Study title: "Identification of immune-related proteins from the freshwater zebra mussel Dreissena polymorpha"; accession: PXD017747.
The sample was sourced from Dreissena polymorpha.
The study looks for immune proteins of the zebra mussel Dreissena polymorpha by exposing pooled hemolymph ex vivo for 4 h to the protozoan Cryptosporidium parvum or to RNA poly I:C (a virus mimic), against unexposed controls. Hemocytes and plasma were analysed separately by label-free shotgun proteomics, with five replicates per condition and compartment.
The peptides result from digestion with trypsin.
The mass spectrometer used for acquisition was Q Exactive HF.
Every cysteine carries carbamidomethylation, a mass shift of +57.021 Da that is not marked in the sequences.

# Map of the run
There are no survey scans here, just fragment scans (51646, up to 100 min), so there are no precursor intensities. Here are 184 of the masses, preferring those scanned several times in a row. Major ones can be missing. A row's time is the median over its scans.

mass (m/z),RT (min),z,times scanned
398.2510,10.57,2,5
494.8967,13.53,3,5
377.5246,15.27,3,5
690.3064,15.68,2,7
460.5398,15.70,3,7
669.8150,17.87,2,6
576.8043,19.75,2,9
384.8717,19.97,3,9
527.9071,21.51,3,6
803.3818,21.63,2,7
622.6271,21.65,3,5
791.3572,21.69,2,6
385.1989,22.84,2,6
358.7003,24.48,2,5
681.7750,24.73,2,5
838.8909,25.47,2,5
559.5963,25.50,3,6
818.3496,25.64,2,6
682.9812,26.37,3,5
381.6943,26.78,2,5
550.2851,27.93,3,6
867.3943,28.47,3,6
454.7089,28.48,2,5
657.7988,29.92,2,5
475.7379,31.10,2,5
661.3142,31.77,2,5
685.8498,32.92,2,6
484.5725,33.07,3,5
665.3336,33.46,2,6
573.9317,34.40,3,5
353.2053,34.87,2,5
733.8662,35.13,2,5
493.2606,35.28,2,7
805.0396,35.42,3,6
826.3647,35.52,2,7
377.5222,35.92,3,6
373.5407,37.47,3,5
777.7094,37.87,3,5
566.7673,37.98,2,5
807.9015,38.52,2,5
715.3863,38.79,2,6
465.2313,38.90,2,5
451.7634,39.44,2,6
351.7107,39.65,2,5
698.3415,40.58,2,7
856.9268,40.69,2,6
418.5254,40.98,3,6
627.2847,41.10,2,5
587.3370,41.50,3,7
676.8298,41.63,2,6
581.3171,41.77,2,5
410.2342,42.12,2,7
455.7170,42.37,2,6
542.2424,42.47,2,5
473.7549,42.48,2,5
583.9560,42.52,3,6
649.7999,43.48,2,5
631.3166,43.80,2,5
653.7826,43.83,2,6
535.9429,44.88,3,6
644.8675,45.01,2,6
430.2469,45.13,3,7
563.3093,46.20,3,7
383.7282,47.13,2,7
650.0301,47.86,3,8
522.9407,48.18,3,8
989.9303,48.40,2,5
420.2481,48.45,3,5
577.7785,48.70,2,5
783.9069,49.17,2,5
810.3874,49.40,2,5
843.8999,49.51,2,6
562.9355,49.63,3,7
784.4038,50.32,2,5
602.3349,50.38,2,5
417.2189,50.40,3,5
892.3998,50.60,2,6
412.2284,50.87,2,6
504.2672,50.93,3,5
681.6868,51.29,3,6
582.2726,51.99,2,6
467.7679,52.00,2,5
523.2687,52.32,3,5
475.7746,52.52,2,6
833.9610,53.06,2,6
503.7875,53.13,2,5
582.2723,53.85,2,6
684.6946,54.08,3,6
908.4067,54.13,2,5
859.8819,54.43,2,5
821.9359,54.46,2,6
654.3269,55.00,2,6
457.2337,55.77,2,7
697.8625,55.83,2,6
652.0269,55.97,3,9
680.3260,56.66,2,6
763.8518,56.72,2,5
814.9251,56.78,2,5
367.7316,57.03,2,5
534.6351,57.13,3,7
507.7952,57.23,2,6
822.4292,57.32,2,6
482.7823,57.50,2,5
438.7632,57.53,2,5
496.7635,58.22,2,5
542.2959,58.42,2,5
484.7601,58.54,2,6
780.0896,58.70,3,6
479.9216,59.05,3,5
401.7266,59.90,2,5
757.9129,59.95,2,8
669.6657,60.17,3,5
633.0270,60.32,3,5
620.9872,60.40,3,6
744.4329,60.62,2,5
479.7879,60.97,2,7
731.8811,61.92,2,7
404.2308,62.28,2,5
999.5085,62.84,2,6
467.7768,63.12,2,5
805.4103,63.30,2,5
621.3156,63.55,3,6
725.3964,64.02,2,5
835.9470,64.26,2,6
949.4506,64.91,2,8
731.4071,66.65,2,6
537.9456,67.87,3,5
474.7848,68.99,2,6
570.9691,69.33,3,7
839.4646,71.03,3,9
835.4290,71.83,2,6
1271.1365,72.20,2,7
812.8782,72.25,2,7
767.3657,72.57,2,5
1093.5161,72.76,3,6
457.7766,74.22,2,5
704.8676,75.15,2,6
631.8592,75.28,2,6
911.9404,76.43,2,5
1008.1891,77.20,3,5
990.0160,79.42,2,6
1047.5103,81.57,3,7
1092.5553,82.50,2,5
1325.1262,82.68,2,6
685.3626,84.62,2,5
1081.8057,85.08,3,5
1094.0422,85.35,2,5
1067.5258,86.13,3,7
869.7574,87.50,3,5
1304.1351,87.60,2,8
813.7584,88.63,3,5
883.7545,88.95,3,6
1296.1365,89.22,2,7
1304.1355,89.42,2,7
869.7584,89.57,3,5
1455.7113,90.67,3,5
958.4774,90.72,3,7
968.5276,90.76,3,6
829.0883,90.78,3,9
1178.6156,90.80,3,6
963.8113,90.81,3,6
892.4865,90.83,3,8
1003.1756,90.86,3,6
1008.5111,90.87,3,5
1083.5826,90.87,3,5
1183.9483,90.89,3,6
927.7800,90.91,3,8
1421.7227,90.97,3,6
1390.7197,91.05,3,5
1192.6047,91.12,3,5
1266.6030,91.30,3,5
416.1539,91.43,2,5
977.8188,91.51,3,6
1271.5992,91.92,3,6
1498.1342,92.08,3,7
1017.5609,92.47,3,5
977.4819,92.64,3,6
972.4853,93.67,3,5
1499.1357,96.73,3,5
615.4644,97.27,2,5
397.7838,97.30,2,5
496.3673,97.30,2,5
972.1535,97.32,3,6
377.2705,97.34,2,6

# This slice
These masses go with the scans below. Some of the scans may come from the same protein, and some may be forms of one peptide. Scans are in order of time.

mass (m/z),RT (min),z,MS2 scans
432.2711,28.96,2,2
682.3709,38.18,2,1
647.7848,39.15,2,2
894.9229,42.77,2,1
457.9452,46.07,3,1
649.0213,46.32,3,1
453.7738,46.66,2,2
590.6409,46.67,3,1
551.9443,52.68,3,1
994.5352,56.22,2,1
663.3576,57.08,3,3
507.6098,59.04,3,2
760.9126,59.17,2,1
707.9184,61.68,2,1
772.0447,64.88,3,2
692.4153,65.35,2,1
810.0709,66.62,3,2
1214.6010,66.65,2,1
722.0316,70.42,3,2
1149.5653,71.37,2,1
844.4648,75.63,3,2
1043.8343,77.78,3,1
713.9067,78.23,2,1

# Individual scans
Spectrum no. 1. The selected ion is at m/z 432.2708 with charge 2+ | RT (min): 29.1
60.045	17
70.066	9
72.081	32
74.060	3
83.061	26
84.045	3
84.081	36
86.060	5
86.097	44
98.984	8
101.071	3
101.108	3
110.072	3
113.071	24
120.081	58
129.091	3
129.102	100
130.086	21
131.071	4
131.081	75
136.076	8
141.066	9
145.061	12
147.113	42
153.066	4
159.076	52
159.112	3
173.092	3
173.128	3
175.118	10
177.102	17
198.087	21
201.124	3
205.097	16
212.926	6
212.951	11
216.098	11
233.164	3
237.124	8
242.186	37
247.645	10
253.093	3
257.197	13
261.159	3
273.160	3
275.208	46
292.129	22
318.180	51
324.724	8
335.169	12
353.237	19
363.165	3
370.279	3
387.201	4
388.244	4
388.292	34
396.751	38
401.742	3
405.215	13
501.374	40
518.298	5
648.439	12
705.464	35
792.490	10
Top candidate: ASGFLLKK (prob. 99%)
Source protein: Phosphoglycerate kinase (DPMN_103136, A0A9D4H9A4)
Peak identities: y1 = 147.113, y2 = 275.208, y3 = 388.292, y4 = 501.374, y5 = 648.439, y5(2+) = 324.724, y6 = 705.464, y6(2+) = 353.237, y7 = 792.490, y7(2+) = 396.751, b2 = 159.076, b3 = 216.098, b4 = 363.165, y1-18 = 129.102, y1-17 = 130.086, y2-18 = 257.197, y3-18 = 370.279, y7-17(2+) = 388.244, b2-18 = 141.066, b3-18 = 198.087, a2 = 131.081, a4 = 335.169, internal SG = 145.061, internal GF-28 = 177.102, internal GF = 205.097, internal FL-28 = 233.164, internal LK = 242.186, internal FL = 261.159, internal SGF = 292.129, internal GFL = 318.180, internal SGFL = 405.215, immonium S = 60.045, immonium K-17 = 84.081, immonium L/I = 86.097, immonium K = 101.108, immonium F = 120.081

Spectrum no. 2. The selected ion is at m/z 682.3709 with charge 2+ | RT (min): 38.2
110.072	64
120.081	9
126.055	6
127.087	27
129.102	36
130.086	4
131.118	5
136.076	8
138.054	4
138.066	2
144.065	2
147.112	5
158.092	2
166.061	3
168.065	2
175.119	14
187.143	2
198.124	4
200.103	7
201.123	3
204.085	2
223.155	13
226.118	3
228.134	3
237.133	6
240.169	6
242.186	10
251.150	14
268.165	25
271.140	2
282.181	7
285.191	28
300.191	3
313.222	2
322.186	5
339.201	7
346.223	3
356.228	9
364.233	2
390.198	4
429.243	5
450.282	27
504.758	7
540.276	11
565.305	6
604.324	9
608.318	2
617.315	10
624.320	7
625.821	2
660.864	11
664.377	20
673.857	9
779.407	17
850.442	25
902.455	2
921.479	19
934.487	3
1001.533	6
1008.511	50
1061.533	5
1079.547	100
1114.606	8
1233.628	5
Top candidate: IK(+43.01)ASAADVDKFR (prob. 80%); (+43.01)-IKASAADVDKFR (prob. 5%)
Source protein: Phosphoglycerate kinase (DPMN_103136, A0A9D4H9A4)
Peak identities (top candidate): y1 = 175.119, y2 = 322.186, y3 = 450.282, y4 = 565.305, y5 = 664.377, y6 = 779.407, y7 = 850.442, y8 = 921.479, y9 = 1008.511, y9(2+) = 504.758, y10 = 1079.547, y10(2+) = 540.276, y11(2+) = 625.821, b2 = 285.191, b3 = 356.228, y1-17 = 158.092, y10-18 = 1061.533, y11-17 = 1233.628, y11-17(2+) = 617.315, b2-17 = 268.165, b3-17 = 339.201, parent-17(2+) = 673.857, immonium F = 120.081

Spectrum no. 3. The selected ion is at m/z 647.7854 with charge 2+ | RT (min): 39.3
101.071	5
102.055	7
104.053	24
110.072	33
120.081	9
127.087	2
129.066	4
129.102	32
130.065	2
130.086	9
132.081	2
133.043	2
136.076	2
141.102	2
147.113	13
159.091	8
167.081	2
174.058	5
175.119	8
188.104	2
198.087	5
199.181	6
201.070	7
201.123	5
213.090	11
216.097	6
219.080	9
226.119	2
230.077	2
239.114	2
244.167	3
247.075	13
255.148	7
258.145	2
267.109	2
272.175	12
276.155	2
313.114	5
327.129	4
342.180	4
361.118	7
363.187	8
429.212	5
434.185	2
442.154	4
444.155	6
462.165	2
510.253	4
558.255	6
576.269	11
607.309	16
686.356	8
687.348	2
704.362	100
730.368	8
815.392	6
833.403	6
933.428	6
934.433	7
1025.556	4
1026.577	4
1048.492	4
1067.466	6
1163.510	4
Top candidate: MDNTEPPFSEK (prob. 99%)
Source protein: Elongation factor 1-alpha (DPMN_070061, A0A9D3Z4Q3)
Peak identities: y1 = 147.113, y2 = 276.155, y3 = 363.187, y4 = 510.253, y5 = 607.309, y6 = 704.362, y7 = 833.403, y9 = 1048.492, y10 = 1163.510, b2 = 247.075, b3 = 361.118, b4 = 462.165, y1-18 = 129.102, y1-17 = 130.086, y2-18 = 258.145, y6-18 = 686.356, y7-18 = 815.392, b4-18 = 444.155, a2 = 219.080, internal NT-28 = 188.104, internal NT-18 = 198.087, internal NT = 216.097, internal DN = 230.077, internal PPF = 342.180, internal PPFS = 429.212, internal PPFSE = 558.255, immonium E = 102.055, immonium M = 104.053, immonium F = 120.081

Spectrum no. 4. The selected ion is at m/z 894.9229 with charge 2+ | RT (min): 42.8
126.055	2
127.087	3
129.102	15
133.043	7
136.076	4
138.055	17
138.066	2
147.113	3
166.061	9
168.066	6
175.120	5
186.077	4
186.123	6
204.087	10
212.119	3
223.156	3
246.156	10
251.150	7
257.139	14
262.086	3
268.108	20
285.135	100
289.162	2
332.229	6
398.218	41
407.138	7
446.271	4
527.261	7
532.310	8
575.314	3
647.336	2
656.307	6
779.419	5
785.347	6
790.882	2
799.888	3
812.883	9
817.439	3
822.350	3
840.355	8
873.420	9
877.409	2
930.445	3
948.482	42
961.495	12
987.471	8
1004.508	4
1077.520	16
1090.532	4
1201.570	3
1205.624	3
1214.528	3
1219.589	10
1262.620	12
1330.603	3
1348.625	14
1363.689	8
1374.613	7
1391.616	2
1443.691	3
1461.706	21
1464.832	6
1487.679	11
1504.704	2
Top candidate: unknown

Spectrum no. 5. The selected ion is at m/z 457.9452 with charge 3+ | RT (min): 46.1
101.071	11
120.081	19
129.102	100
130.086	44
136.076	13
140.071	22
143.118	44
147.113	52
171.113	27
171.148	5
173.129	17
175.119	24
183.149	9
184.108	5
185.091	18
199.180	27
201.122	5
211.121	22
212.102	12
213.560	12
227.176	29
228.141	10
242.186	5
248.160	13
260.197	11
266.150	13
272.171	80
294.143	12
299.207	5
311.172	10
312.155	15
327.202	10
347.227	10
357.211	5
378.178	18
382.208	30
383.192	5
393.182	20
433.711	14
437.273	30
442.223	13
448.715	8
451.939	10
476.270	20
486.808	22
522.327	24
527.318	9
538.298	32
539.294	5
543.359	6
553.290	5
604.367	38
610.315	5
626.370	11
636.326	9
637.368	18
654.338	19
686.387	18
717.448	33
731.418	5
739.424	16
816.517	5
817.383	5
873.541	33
Top candidate: QTVAVGVIKEVTK (prob. 99%)
Source protein: Elongation factor 1-alpha (DPMN_070061, A0A9D3Z4Q3)
Peak identities: y1 = 147.113, y2 = 248.160, y3 = 347.227, y4 = 476.270, y5 = 604.367, y6 = 717.448, y7 = 816.517, y8 = 873.541, y8(2+) = 437.273, y9(2+) = 486.808, y10(2+) = 522.327, y1-18 = 129.102, y1-17 = 130.086, b2-18 = 212.102, b3-18 = 311.172, b3-17 = 312.155, b4-18 = 382.208, b4-17 = 383.192, b6-18 = 538.298, b7-18 = 637.368, a1 = 101.071, parent-18(3+) = 451.939, internal VAVG = 327.202, internal KEV = 357.211

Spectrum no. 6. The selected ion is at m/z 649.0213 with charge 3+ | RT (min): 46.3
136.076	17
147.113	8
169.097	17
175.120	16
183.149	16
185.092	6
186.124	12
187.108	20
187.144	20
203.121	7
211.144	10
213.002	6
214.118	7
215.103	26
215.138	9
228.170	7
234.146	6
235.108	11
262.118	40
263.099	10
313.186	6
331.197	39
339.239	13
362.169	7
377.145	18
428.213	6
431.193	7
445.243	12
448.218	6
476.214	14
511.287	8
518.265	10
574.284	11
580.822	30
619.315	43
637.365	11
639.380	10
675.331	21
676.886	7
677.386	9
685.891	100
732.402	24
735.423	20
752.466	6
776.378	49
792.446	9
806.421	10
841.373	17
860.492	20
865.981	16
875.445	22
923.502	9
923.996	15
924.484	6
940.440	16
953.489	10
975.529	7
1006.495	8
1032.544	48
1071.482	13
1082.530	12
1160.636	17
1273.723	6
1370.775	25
Top candidate: VDFNVPLKGDKITNTQR (prob. 99%)
Source protein: Phosphoglycerate kinase (DPMN_103136, A0A9D4H9A4)
Peak identities: y1 = 175.120, y4 = 518.265, y5 = 619.315, y6 = 732.402, y7 = 860.492, y8 = 975.529, y9 = 1032.544, y10 = 1160.636, y10(2+) = 580.822, y11 = 1273.723, y11(2+) = 637.365, y12 = 1370.775, y12(2+) = 685.891, y13(2+) = 735.423, y14(2+) = 792.446, y15(2+) = 865.981, y16(2+) = 923.502, b2 = 215.103, b3 = 362.169, b4 = 476.214, y12-18(2+) = 676.886, a2 = 187.108, a4 = 448.218, internal PL-28 = 183.149, internal KG = 186.124, internal IT-28 = 187.144, internal PL = 211.144, internal NV = 214.118, internal IT = 215.138, internal FN = 262.118, internal PLK = 339.239, internal DFN = 377.145, internal PLKGD = 511.287, internal PLKGDK = 639.380, y12-18(2+) isotope = 677.386, y16(2+) isotope = 923.996
Probable second peptide in the scan: VKYGYDDVMVTTENPSK (3+), giving y1 = 147.113, b2 = 228.170, y2 = 234.146, y3 = 331.197, y4 = 445.243, y5 = 574.284, y6 = 675.331, y7 = 776.378, b7 = 841.373, y8 = 875.445, b8 = 940.440, b9 = 1071.482

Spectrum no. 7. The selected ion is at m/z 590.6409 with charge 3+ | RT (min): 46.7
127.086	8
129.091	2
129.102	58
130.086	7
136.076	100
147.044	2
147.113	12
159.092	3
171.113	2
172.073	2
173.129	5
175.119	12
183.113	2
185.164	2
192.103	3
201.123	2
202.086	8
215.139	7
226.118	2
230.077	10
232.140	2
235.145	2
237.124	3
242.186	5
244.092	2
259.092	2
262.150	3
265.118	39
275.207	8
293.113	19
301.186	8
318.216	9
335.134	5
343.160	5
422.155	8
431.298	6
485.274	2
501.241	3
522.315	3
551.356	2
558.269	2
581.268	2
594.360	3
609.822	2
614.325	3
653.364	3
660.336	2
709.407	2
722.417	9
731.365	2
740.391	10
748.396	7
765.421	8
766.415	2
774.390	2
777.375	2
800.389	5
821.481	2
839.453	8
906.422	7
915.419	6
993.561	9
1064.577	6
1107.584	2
Top candidate: YEEIKNEVGNYIK(+43.01)K (prob. 90%)
Source protein: Elongation factor 1-alpha (DPMN_070061, A0A9D3Z4Q3)
Peak identities: y1 = 147.113, y2 = 318.216, y3 = 431.298, y4 = 594.360, y6 = 765.421, y9 = 1107.584, b2 = 293.113, b3 = 422.155, b6 = 777.375, b7 = 906.422, y1-18 = 129.102, y1-17 = 130.086, y2-17 = 301.186, y6-17 = 748.396, y10-17(2+) = 609.822, a2 = 265.118, internal GN = 172.073, internal IK = 242.186, internal NE = 244.092, internal EE = 259.092, internal GNY = 335.134, internal NEV = 343.160, internal EIKN = 485.274, immonium Y = 136.076

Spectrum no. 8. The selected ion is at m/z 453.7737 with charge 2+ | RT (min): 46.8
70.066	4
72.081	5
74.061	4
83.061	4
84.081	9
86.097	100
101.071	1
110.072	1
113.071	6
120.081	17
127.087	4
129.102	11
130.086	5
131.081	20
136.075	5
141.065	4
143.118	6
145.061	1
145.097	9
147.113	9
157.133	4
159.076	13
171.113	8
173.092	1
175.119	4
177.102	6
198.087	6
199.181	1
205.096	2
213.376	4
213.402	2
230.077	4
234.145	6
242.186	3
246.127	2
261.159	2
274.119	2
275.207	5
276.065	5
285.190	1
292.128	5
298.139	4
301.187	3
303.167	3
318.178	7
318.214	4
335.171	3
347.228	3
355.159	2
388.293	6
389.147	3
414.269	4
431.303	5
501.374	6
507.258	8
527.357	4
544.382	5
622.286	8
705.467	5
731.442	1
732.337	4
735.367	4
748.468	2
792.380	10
Compared with scan 1, the neutral mass is about 43.01 Da heavier. Shared peaks include that scan's b2 and y1. Shifted by that mass: scan 1's y2 to 318.214, y3 to 431.303, y4 to 544.382, y6 to 748.468.
Top candidate: ASGFLLK(+43.01)K (prob. 90%)
Source protein: Phosphoglycerate kinase (DPMN_103136, A0A9D4H9A4)
Peak identities: y1 = 147.113, y2 = 318.214, y3 = 431.303, y4 = 544.382, y6 = 748.468, b2 = 159.076, y1-18 = 129.102, y1-17 = 130.086, y2-17 = 301.187, y3-17 = 414.269, y4-17 = 527.357, y6-17 = 731.442, b2-18 = 141.065, b3-18 = 198.087, a2 = 131.081, internal SG = 145.061, internal GF-28 = 177.102, internal GF = 205.096, internal FL = 261.159, internal SGF-18 = 274.119, internal LK(+43.01) = 285.190, internal SGF = 292.128, immonium K-17 = 84.081, immonium L/I = 86.097, immonium F = 120.081

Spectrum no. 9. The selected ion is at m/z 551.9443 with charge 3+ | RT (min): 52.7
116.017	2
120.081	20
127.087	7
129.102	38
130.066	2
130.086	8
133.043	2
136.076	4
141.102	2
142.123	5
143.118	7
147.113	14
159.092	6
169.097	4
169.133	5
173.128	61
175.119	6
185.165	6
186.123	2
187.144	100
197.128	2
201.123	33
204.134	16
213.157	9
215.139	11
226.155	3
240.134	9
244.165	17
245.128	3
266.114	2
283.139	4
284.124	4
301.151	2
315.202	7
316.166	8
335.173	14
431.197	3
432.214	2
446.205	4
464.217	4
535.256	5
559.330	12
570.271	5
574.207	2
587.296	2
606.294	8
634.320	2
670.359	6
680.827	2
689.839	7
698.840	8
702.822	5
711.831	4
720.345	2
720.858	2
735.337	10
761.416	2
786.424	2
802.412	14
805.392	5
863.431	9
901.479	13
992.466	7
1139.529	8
Top candidate: TIEK(+43.01)FEKEAAEMGK (prob. 50%); (+43.01)-TIEKFEKEAAEMGK (prob. 35%); anything else (prob. 15%)
Source protein: Elongation factor 1-alpha (DPMN_070061, A0A9D3Z4Q3)
Peak identities (top candidate): y1 = 147.113, y2 = 204.134, y3 = 335.173, y4 = 464.217, y5 = 535.256, y6 = 606.294, y7 = 735.337, y8 = 863.431, y8(2+) = 432.214, y9 = 992.466, y10 = 1139.529, y10(2+) = 570.271, y12(2+) = 720.345, b2 = 215.139, y1-18 = 129.102, y1-17 = 130.086, y2-18 = 186.123, y4-18 = 446.205, y12-17(2+) = 711.831, b2-18 = 197.128, b7-18 = 901.479, b10-17(2+) = 587.296, a2 = 187.144, internal EK(+43.01)-18 = 283.139, internal EK(+43.01) = 301.151, immonium F = 120.081

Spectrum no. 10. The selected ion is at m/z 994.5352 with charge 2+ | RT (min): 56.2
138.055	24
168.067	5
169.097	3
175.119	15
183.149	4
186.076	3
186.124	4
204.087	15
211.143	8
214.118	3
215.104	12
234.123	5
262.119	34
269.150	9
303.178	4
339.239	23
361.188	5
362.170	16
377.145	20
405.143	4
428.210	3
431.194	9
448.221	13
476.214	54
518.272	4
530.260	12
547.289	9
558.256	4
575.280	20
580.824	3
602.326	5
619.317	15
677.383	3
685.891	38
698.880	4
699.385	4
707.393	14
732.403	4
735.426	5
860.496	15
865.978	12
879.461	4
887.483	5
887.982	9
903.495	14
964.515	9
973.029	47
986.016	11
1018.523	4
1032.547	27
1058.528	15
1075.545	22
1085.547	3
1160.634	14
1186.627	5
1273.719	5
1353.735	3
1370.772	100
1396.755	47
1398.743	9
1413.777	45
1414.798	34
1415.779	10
Relative to scan 6, the neutral mass is about 43.01 Da heavier. The peaks in common include scan 6's b2, b3, b4, y1, y4, y5 and y6. Moved by the same mass, divided by the ion's charge: scan 6's y7 to 903.495, y8 to 1018.523, y9 to 1075.545, y10(2+) to 602.326, y12 to 1413.777.
Top candidate: VDFNVPLKGDK(+43.01)ITNTQR (prob. 70%); VDFNVPLK(+43.01)GDKITNTQR (prob. 5%); anything else (prob. 25%)
Source protein: Phosphoglycerate kinase (DPMN_103136, A0A9D4H9A4), if the peptide is right
Peak identities (top candidate): y1 = 175.119, y2 = 303.178, y4 = 518.272, y5 = 619.317, y6 = 732.403, y7 = 903.495, y8 = 1018.523, y9 = 1075.545, y10(2+) = 602.326, y12 = 1413.777, y12(2+) = 707.393, y15(2+) = 887.483, b2 = 215.104, b3 = 362.170, b4 = 476.214, b5 = 575.280, b10 = 1085.547, y9-17 = 1058.528, y10-17 = 1186.627, y12-17 = 1396.755, y12-17(2+) = 698.880, b5-17 = 558.256, a4 = 448.221, a5 = 547.289, parent-17(2+) = 986.016, internal PLK = 339.239, internal FNV = 361.188, internal DFN = 377.145, y12-17(2+) isotope = 699.385, y15(2+) isotope = 887.982

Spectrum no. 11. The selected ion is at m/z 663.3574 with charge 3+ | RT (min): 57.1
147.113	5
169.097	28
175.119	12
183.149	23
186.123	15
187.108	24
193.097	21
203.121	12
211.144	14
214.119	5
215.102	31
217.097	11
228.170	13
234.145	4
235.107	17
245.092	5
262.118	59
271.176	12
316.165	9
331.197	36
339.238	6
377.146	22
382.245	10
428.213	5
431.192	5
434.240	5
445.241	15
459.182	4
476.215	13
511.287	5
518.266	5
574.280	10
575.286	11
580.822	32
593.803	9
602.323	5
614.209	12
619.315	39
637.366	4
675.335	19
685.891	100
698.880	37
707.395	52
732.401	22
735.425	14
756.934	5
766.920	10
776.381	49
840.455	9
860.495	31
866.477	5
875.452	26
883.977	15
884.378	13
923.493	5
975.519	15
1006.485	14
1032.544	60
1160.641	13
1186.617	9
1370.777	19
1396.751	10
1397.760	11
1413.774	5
Top candidate: unidentified

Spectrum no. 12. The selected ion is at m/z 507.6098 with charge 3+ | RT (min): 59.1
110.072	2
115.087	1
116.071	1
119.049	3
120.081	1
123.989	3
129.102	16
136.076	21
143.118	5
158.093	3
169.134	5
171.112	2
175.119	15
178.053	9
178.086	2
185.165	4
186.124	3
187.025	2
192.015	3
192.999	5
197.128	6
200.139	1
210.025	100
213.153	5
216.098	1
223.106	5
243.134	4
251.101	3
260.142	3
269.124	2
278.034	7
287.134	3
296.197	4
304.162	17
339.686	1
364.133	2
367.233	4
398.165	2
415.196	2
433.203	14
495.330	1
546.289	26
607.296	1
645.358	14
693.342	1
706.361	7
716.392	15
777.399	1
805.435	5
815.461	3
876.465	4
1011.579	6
Top candidate: YSMKPVVAVLEER (prob. 99%)
Source protein: Phosphoglycerate kinase (DPMN_103136, A0A9D4H9A4)
Peak identities: y1 = 175.119, y2 = 304.162, y3 = 433.203, y4 = 546.289, y5 = 645.358, y6 = 716.392, y7 = 815.461, y9 = 1011.579, b2 = 251.101, b5 = 607.296, b6 = 706.361, b7 = 805.435, b8 = 876.465, y1-17 = 158.093, y2-17 = 287.134, y3-18 = 415.196, b3-18 = 364.133, a2 = 223.106, internal VA-28 = 143.118, internal PV-28 = 169.134, internal VA = 171.112, internal PV = 197.128, internal LE = 243.134, internal MK = 260.142, internal PVV = 296.197, internal PVVA = 367.233, immonium Y = 136.076

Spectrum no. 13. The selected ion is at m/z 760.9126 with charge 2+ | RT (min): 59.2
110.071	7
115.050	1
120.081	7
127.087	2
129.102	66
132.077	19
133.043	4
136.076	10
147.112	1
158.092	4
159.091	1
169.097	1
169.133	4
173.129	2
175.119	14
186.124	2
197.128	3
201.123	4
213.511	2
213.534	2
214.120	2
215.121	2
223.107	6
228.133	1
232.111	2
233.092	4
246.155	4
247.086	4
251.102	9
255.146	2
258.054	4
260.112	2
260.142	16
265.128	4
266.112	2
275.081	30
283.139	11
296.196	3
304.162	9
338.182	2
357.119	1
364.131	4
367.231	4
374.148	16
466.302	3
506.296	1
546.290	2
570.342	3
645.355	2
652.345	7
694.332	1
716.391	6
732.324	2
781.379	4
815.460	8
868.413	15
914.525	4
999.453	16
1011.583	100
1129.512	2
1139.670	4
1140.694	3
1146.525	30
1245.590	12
Same neutral mass as scan 12, in a different charge state and at about the same time. The peaks in common include that scan's b2, y1, y2, y4, y5, y6, y7 and y9.
Top candidate: YSMKPVVAVLEER (prob. 99%)
Source protein: Phosphoglycerate kinase (DPMN_103136, A0A9D4H9A4)
Peak identities: y1 = 175.119, y2 = 304.162, y4 = 546.290, y5 = 645.355, y6 = 716.391, y7 = 815.460, y8 = 914.525, y9 = 1011.583, y9(2+) = 506.296, y10 = 1139.670, y10(2+) = 570.342, b2 = 251.102, y1-17 = 158.092, b2-18 = 233.092, b3-18 = 364.131, a2 = 223.107, internal PVV = 296.196, internal PVVA = 367.231, internal PVVAV = 466.302, immonium Y = 136.076

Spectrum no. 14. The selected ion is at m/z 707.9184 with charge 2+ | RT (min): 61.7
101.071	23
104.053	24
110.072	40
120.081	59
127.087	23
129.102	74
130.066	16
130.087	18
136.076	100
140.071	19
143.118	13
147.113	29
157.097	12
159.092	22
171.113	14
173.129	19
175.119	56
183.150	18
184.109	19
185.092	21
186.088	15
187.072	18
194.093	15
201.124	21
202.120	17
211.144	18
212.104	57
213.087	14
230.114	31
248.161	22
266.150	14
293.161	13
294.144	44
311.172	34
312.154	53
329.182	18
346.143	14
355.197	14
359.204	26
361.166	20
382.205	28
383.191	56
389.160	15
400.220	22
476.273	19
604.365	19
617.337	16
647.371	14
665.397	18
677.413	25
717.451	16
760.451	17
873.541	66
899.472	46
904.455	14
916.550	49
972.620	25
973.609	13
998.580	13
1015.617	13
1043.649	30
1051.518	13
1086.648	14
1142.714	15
Against scan 5, this peptide measures about 43.01 Da heavier. Recurring here: scan 5's y1, y2 and y4. Moved by the same mass: scan 5's y5 to 647.371, y6 to 760.451, y8 to 916.550.
Top candidate: QTVAVGVIK(+43.01)EVTK (prob. 90%)
Source protein: Elongation factor 1-alpha (DPMN_070061, A0A9D3Z4Q3)
Peak identities: y1 = 147.113, y2 = 248.161, y4 = 476.273, y5 = 647.371, y6 = 760.451, y8 = 916.550, y9 = 1015.617, y10 = 1086.648, b2 = 230.114, b3 = 329.182, b4 = 400.220, y1-18 = 129.102, y1-17 = 130.087, y9-17 = 998.580, b2-18 = 212.104, b2-17 = 213.087, b3-18 = 311.172, b3-17 = 312.154, b4-18 = 382.205, b4-17 = 383.191, a1 = 101.071, a2 = 202.120

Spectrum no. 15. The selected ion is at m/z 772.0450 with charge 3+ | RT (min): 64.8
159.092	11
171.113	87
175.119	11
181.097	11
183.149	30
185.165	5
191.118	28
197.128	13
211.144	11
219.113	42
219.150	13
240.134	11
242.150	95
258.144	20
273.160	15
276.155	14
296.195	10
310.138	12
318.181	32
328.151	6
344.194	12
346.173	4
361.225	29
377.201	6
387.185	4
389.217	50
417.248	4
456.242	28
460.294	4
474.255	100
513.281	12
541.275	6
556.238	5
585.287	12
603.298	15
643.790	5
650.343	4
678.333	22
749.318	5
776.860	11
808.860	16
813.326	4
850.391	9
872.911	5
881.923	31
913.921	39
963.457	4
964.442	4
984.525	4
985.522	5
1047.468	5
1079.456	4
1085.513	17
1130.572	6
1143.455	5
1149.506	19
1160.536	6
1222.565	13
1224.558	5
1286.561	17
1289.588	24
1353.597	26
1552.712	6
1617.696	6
Top candidate: AVAFVPISGWHGDNM(+15.99)IEPTEK (prob. 99%)
Source protein: Elongation factor 1-alpha (DPMN_070061, A0A9D3Z4Q3)
Peak identities: y2 = 276.155, y3 = 377.201, y4 = 474.255, y5 = 603.298, y10 = 1149.506, y11 = 1286.561, y11(2+) = 643.790, y14(2+) = 808.860, y16(2+) = 913.921, y17(2+) = 963.457, b2 = 171.113, b3 = 242.150, b4 = 389.217, y2-18 = 258.144, y4-18 = 456.242, y5-18 = 585.287, y10-64 = 1085.513, y11-64 = 1222.565, y16-64(2+) = 881.923, a4 = 361.225, internal PI-28 = 183.149, internal AF-28 = 191.118, internal VP = 197.128, internal PI = 211.144, internal AF = 219.113, internal EPT-18 = 310.138, internal VAF = 318.181, internal EPT = 328.151, internal FVP = 344.194, internal VAFV = 417.248, internal PISGW = 541.275, internal PISGWH = 678.333, immonium W = 159.092

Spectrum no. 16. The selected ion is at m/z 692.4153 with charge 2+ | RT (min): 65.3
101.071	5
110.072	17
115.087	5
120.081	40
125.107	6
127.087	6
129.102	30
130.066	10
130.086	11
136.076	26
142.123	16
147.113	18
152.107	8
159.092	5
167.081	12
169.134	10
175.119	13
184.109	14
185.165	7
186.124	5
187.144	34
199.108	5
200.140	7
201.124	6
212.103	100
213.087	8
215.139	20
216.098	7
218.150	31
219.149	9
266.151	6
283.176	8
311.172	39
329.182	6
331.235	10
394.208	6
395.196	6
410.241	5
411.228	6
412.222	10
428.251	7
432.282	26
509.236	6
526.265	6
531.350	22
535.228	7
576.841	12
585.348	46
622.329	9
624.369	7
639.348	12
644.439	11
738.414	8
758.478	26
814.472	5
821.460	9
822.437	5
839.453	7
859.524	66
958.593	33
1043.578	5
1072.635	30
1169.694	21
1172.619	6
Top candidate: LTPNVTNIVTIAK (prob. 99%)
Source protein: Dihydropyrimidine dehydrogenase [NADP(+)] (DPMN_064055, A0A9D4CCY5)
Peak identities: y1 = 147.113, y2 = 218.150, y3 = 331.235, y4 = 432.282, y5 = 531.350, y6 = 644.439, y7 = 758.478, y8 = 859.524, y9 = 958.593, y10 = 1072.635, y11 = 1169.694, y11(2+) = 585.348, b2 = 215.139, y1-18 = 129.102, y1-17 = 130.086, y2-18 = 200.140, y2-17 = 201.124, y11-17(2+) = 576.841, a2 = 187.144, internal PN-28 = 184.109, internal TP = 199.108, internal PN = 212.103, internal TN = 216.098, internal PNV = 311.172, internal TNI = 329.182, internal TPNV = 412.222, internal VTNI = 428.251, internal PNVTN = 526.265, internal PNVTNI = 639.348

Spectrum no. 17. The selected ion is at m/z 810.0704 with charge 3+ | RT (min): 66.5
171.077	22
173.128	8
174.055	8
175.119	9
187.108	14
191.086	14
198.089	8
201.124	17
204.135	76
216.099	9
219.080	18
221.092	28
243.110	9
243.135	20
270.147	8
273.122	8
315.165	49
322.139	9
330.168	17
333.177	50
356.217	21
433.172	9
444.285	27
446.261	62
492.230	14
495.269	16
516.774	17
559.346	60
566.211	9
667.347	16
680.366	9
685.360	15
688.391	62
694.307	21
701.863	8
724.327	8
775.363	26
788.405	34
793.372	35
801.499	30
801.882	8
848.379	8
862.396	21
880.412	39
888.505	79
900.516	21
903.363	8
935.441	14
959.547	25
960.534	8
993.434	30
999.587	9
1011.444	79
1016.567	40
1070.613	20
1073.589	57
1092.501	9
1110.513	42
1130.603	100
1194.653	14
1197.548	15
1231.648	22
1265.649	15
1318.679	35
Top candidate: YGTEDKVSMVSTGGGASLELLEGK (prob. 99%)
Source protein: Phosphoglycerate kinase (DPMN_103136, A0A9D4H9A4)
Peak identities: y2 = 204.135, y3 = 333.177, y4 = 446.261, y5 = 559.346, y6 = 688.391, y8 = 888.505, y9 = 959.547, y10 = 1016.567, y11 = 1073.589, y12 = 1130.603, y13 = 1231.648, y14 = 1318.679, b2 = 221.092, b3 = 322.139, b5 = 566.211, b6 = 694.307, b7 = 793.372, b8 = 880.412, b9 = 1011.444, b10 = 1110.513, b11 = 1197.548, b19(2+) = 935.441, y2-17 = 187.108, y3-18 = 315.165, b4-18 = 433.172, b7-18 = 775.363, b8-18 = 862.396, b9-18 = 993.434, b10-18 = 1092.501, internal SL-28 = 173.128, internal SM-28 = 191.086, internal TGG-18 = 198.089, internal SL = 201.124, internal TGG = 216.099, internal SM = 219.080, internal GGGA = 243.110, internal LE = 243.135, internal TGGG = 273.122, internal SLE = 330.168, internal LEL = 356.217

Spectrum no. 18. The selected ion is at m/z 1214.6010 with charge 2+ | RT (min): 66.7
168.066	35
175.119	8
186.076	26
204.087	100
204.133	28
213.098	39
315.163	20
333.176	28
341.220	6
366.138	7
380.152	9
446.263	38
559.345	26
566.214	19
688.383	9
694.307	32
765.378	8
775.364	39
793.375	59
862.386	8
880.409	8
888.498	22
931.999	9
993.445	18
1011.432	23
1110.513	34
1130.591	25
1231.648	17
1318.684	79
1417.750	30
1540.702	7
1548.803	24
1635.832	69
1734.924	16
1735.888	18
Same neutral mass as scan 17, in a different charge state and at about the same time. The peaks in common include scan 17's y3, y4, y5, y6, y8, y12, y13 and y14.
Top candidate: YGTEDKVSMVSTGGGASLELLEGK (prob. 99%)
Source protein: Phosphoglycerate kinase (DPMN_103136, A0A9D4H9A4)
Peak identities: y2 = 204.133, y3 = 333.176, y4 = 446.263, y5 = 559.345, y6 = 688.383, y8 = 888.498, y12 = 1130.591, y13 = 1231.648, y14 = 1318.684, y15 = 1417.750, y16 = 1548.803, y17 = 1635.832, y18 = 1734.924, y19(2+) = 931.999, b5 = 566.214, b6 = 694.307, b7 = 793.375, b8 = 880.409, b9 = 1011.432, b10 = 1110.513, b16 = 1540.702, y3-18 = 315.163, b7-18 = 775.364, b8-18 = 862.386, b9-18 = 993.445, a7 = 765.378

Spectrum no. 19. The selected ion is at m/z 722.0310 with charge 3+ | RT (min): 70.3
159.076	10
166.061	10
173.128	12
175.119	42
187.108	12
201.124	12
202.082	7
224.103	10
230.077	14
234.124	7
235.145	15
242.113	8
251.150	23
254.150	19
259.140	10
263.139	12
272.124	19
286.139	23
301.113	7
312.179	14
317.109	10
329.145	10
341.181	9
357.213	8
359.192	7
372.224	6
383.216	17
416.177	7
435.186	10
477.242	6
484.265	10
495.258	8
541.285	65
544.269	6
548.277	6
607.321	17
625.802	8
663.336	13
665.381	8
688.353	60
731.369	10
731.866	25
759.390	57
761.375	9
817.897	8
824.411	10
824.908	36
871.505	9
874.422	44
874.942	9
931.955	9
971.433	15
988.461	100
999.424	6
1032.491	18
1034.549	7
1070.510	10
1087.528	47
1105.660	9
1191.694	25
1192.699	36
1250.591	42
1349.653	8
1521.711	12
Top candidate: ASLSK(+43.01)LGDVYVNDAFGTAHR (prob. 90%)
Source protein: Phosphoglycerate kinase (DPMN_103136, A0A9D4H9A4)
Peak identities: y1 = 175.119, y2 = 312.179, y3 = 383.216, y4 = 484.265, y5 = 541.285, y6 = 688.353, y7 = 759.390, y8 = 874.422, y9 = 988.461, y10 = 1087.528, y10(2+) = 544.269, y11 = 1250.591, y11(2+) = 625.802, y12 = 1349.653, y14 = 1521.711, y15(2+) = 817.897, b2 = 159.076, b4 = 359.192, y4-17(2+) = 234.124, y9-17 = 971.433, y10-17 = 1070.510, b3-18 = 254.150, b4-18 = 341.181, internal SL-28 = 173.128, internal SL = 201.124, internal ND-28 = 202.082, internal ND = 230.077, internal VY-28 = 235.145, internal SK(+43.01) = 259.140, internal VY = 263.139, internal GDV = 272.124, internal LGD = 286.139, internal NDA = 301.113, internal VND = 329.145, internal LSK(+43.01) = 372.224, internal GDVY = 435.186

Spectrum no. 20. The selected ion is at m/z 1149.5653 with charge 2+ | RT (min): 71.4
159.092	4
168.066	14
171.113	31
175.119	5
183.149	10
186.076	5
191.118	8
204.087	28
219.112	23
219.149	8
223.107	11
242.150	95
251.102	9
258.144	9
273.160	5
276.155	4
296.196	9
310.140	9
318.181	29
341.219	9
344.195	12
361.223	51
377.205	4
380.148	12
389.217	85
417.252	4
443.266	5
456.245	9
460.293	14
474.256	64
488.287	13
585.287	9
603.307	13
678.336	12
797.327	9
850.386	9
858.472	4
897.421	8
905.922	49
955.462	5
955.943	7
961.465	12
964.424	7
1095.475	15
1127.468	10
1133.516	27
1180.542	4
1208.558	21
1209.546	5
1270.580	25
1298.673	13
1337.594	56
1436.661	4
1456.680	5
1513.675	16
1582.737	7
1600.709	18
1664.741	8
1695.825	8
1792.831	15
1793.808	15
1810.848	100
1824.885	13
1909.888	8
Compared with scan 15, the neutral mass is about 16.00 Da lighter. Shared peaks include scan 15's b2, b3, b4, y2, y3, y4 and y5. Shifted by that mass, divided by the ion's charge: that scan's y10 to 1133.516, y11 to 1270.580, y16(2+) to 905.922, y17(2+) to 955.462.
Top candidate: AVAFVPISGWHGDNMIEPTEK (prob. 99%)
Source protein: Elongation factor 1-alpha (DPMN_070061, A0A9D3Z4Q3)
Peak identities: y2 = 276.155, y3 = 377.205, y4 = 474.256, y5 = 603.307, y8 = 961.465, y10 = 1133.516, y11 = 1270.580, y13 = 1513.675, y14 = 1600.709, y16 = 1810.848, y16(2+) = 905.922, y17 = 1909.888, y17(2+) = 955.462, b2 = 171.113, b3 = 242.150, b4 = 389.217, b5 = 488.287, b15 = 1582.737, b16 = 1695.825, b17 = 1824.885, y2-18 = 258.144, y4-18 = 456.245, y5-18 = 585.287, y16-18 = 1792.831, y16-17 = 1793.808, y16-17(2+) = 897.421, a4 = 361.223, a5 = 460.293, internal AF-28 = 191.118, internal AF = 219.112, internal VAF = 318.181, internal FVP = 344.195, internal VAFV = 417.252, internal PISGWH = 678.336, immonium W = 159.092

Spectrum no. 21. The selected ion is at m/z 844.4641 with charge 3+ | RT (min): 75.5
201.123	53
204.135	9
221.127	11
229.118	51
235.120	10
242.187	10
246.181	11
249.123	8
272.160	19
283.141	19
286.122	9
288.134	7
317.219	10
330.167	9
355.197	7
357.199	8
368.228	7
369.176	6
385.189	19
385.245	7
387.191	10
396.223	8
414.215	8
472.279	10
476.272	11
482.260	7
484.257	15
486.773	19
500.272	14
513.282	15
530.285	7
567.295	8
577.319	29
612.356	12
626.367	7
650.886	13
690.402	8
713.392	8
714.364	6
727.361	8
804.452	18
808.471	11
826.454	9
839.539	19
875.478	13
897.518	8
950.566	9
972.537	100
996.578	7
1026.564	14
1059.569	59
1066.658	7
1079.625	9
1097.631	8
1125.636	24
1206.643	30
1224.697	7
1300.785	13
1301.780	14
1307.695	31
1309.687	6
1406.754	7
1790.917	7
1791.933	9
Top candidate: VETGILKPGMVVTFSPANITTEVK (prob. 99%)
Source protein: Elongation factor 1-alpha (DPMN_070061, A0A9D3Z4Q3)
Peak identities: y2 = 246.181, y4 = 476.272, y5 = 577.319, y6 = 690.402, y7 = 804.452, y8 = 875.478, y9 = 972.537, y9(2+) = 486.773, y10 = 1059.569, y10(2+) = 530.285, y11 = 1206.643, y12 = 1307.695, y13 = 1406.754, y17 = 1790.917, b2 = 229.118, b3 = 330.167, b4 = 387.191, b5 = 500.272, b10 = 1026.564, b11 = 1125.636, b12 = 1224.697, b4-18 = 369.176, b5-18 = 482.260, a2 = 201.123, a5 = 472.279, internal TF-28 = 221.127, internal LK = 242.187, internal TF = 249.123, internal TGI = 272.160, internal PAN = 283.141, internal PGM = 286.122, internal PGMV = 385.189, internal TGIL = 385.245, internal PANI = 396.223, internal KPGM = 414.215, internal PGMVV = 484.257, y17 isotope = 1791.933

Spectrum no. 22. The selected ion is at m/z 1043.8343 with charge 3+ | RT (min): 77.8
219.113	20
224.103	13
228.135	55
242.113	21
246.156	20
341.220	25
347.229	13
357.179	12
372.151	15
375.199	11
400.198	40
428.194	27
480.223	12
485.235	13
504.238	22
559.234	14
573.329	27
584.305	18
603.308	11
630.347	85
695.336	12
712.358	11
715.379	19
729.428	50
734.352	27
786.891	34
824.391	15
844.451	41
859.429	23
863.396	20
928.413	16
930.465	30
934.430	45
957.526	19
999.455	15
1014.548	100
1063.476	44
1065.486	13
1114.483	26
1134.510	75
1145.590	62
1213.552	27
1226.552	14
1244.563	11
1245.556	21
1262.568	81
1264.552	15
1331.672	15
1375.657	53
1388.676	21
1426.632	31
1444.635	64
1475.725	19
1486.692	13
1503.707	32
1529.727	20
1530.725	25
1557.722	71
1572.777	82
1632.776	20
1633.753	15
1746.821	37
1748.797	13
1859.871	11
Top candidate: FAEDATVGHADVSSGIPSGWMGLDVGPESIK (prob. 99%)
Source protein: Phosphoglycerate kinase (DPMN_103136, A0A9D4H9A4)
Peak identities: y3 = 347.229, y5 = 573.329, y6 = 630.347, y8 = 844.451, y9 = 957.526, y10 = 1014.548, y11 = 1145.590, y12 = 1331.672, y14 = 1475.725, y15 = 1572.777, y15(2+) = 786.891, b2 = 219.113, b9 = 928.413, b10 = 999.455, b11 = 1114.483, b12 = 1213.552, b15 = 1444.635, b16 = 1557.722, b15-18 = 1426.632, a16 = 1529.727, internal PSG-18 = 224.103, internal PSG = 242.113, internal PSGW = 428.194, internal PSGWM = 559.234, a16 isotope = 1530.725

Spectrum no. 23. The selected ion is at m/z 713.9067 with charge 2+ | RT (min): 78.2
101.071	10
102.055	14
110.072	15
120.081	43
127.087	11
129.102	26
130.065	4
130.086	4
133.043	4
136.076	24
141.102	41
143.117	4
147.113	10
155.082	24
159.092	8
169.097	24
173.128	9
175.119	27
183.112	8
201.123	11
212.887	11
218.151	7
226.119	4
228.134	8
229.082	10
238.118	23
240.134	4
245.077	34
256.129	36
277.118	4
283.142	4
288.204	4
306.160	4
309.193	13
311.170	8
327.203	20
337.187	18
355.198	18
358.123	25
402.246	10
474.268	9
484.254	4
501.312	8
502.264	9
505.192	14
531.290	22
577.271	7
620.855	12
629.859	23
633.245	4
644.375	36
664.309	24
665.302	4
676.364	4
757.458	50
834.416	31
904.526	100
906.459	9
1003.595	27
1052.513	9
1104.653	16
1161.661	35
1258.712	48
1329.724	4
Top candidate: PAPGTVFLLENLR (prob. 99%)
Source protein: Phosphoglycerate kinase (DPMN_103136, A0A9D4H9A4)
Peak identities: y1 = 175.119, y2 = 288.204, y3 = 402.246, y4 = 531.290, y5 = 644.375, y6 = 757.458, y7 = 904.526, y8 = 1003.595, y9 = 1104.653, y10 = 1161.661, y11 = 1258.712, y11(2+) = 629.859, b2 = 169.097, y11-18(2+) = 620.855, a2 = 141.102, internal PG-28 = 127.087, internal PG = 155.082, internal TV-28 = 173.128, internal TV-18 = 183.112, internal TV = 201.123, internal APG = 226.119, internal NL = 228.134, internal PGT-18 = 238.118, internal PGT = 256.129, internal PGTV = 355.198, internal PGTVF = 502.264, immonium E = 102.055, immonium F = 120.081

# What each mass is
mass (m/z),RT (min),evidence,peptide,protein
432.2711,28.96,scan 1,ASGFLLKK,Phosphoglycerate kinase (A0A9D4H9A4)
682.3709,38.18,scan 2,IK(+43.01)ASAADVDKFR (site uncertain),Phosphoglycerate kinase (A0A9D4H9A4)
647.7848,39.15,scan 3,MDNTEPPFSEK,Elongation factor 1-alpha (A0A9D3Z4Q3)
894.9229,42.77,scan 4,unlabelled,-
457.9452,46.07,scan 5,QTVAVGVIKEVTK,Elongation factor 1-alpha (A0A9D3Z4Q3)
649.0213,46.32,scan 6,VDFNVPLKGDKITNTQR,Phosphoglycerate kinase (A0A9D4H9A4)
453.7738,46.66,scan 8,ASGFLLK(+43.01)K,Phosphoglycerate kinase (A0A9D4H9A4)
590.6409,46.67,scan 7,YEEIKNEVGNYIK(+43.01)K,Elongation factor 1-alpha (A0A9D3Z4Q3)
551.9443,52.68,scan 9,TIEK(+43.01)FEKEAAEMGK (site uncertain),Elongation factor 1-alpha (A0A9D3Z4Q3)
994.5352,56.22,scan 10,VDFNVPLKGDK(+43.01)ITNTQR (uncertain),"Phosphoglycerate kinase (A0A9D4H9A4), if the peptide is right"
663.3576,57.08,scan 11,unlabelled,-
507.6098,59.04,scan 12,YSMKPVVAVLEER,Phosphoglycerate kinase (A0A9D4H9A4)
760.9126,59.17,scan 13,YSMKPVVAVLEER,Phosphoglycerate kinase (A0A9D4H9A4)
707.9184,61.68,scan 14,QTVAVGVIK(+43.01)EVTK,Elongation factor 1-alpha (A0A9D3Z4Q3)
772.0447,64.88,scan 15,AVAFVPISGWHGDNM(+15.99)IEPTEK,Elongation factor 1-alpha (A0A9D3Z4Q3)
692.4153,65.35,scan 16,LTPNVTNIVTIAK,Dihydropyrimidine dehydrogenase [NADP(+)] (A0A9D4CCY5)
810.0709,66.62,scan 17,YGTEDKVSMVSTGGGASLELLEGK,Phosphoglycerate kinase (A0A9D4H9A4)
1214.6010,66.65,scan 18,YGTEDKVSMVSTGGGASLELLEGK,Phosphoglycerate kinase (A0A9D4H9A4)
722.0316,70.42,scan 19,ASLSK(+43.01)LGDVYVNDAFGTAHR,Phosphoglycerate kinase (A0A9D4H9A4)
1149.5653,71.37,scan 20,AVAFVPISGWHGDNMIEPTEK,Elongation factor 1-alpha (A0A9D3Z4Q3)
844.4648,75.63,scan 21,VETGILKPGMVVTFSPANITTEVK,Elongation factor 1-alpha (A0A9D3Z4Q3)
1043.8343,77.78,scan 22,FAEDATVGHADVSSGIPSGWMGLDVGPESIK,Phosphoglycerate kinase (A0A9D4H9A4)
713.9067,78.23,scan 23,PAPGTVFLLENLR,Phosphoglycerate kinase (A0A9D4H9A4)

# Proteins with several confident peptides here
- Scans 1, 2, 6, 8, 12, 13, 17, 18, 19, 22 and 23: 8 peptides of Phosphoglycerate kinase (DPMN_103136, A0A9D4H9A4). These scans cover residues 22-38, 74-86, 109-121, 138-169, 183-190, 290-320 and 381-404 of its 415 residues. Scan 10 may belong here too.
- Scans 3, 5, 7, 9, 14, 15, 20 and 21: 6 peptides of Elongation factor 1-alpha (DPMN_070061, A0A9D3Z4Q3). These scans cover residues 38-51, 155-165, 167-180, 187-207, 267-290 and 431-443 of its 459 residues.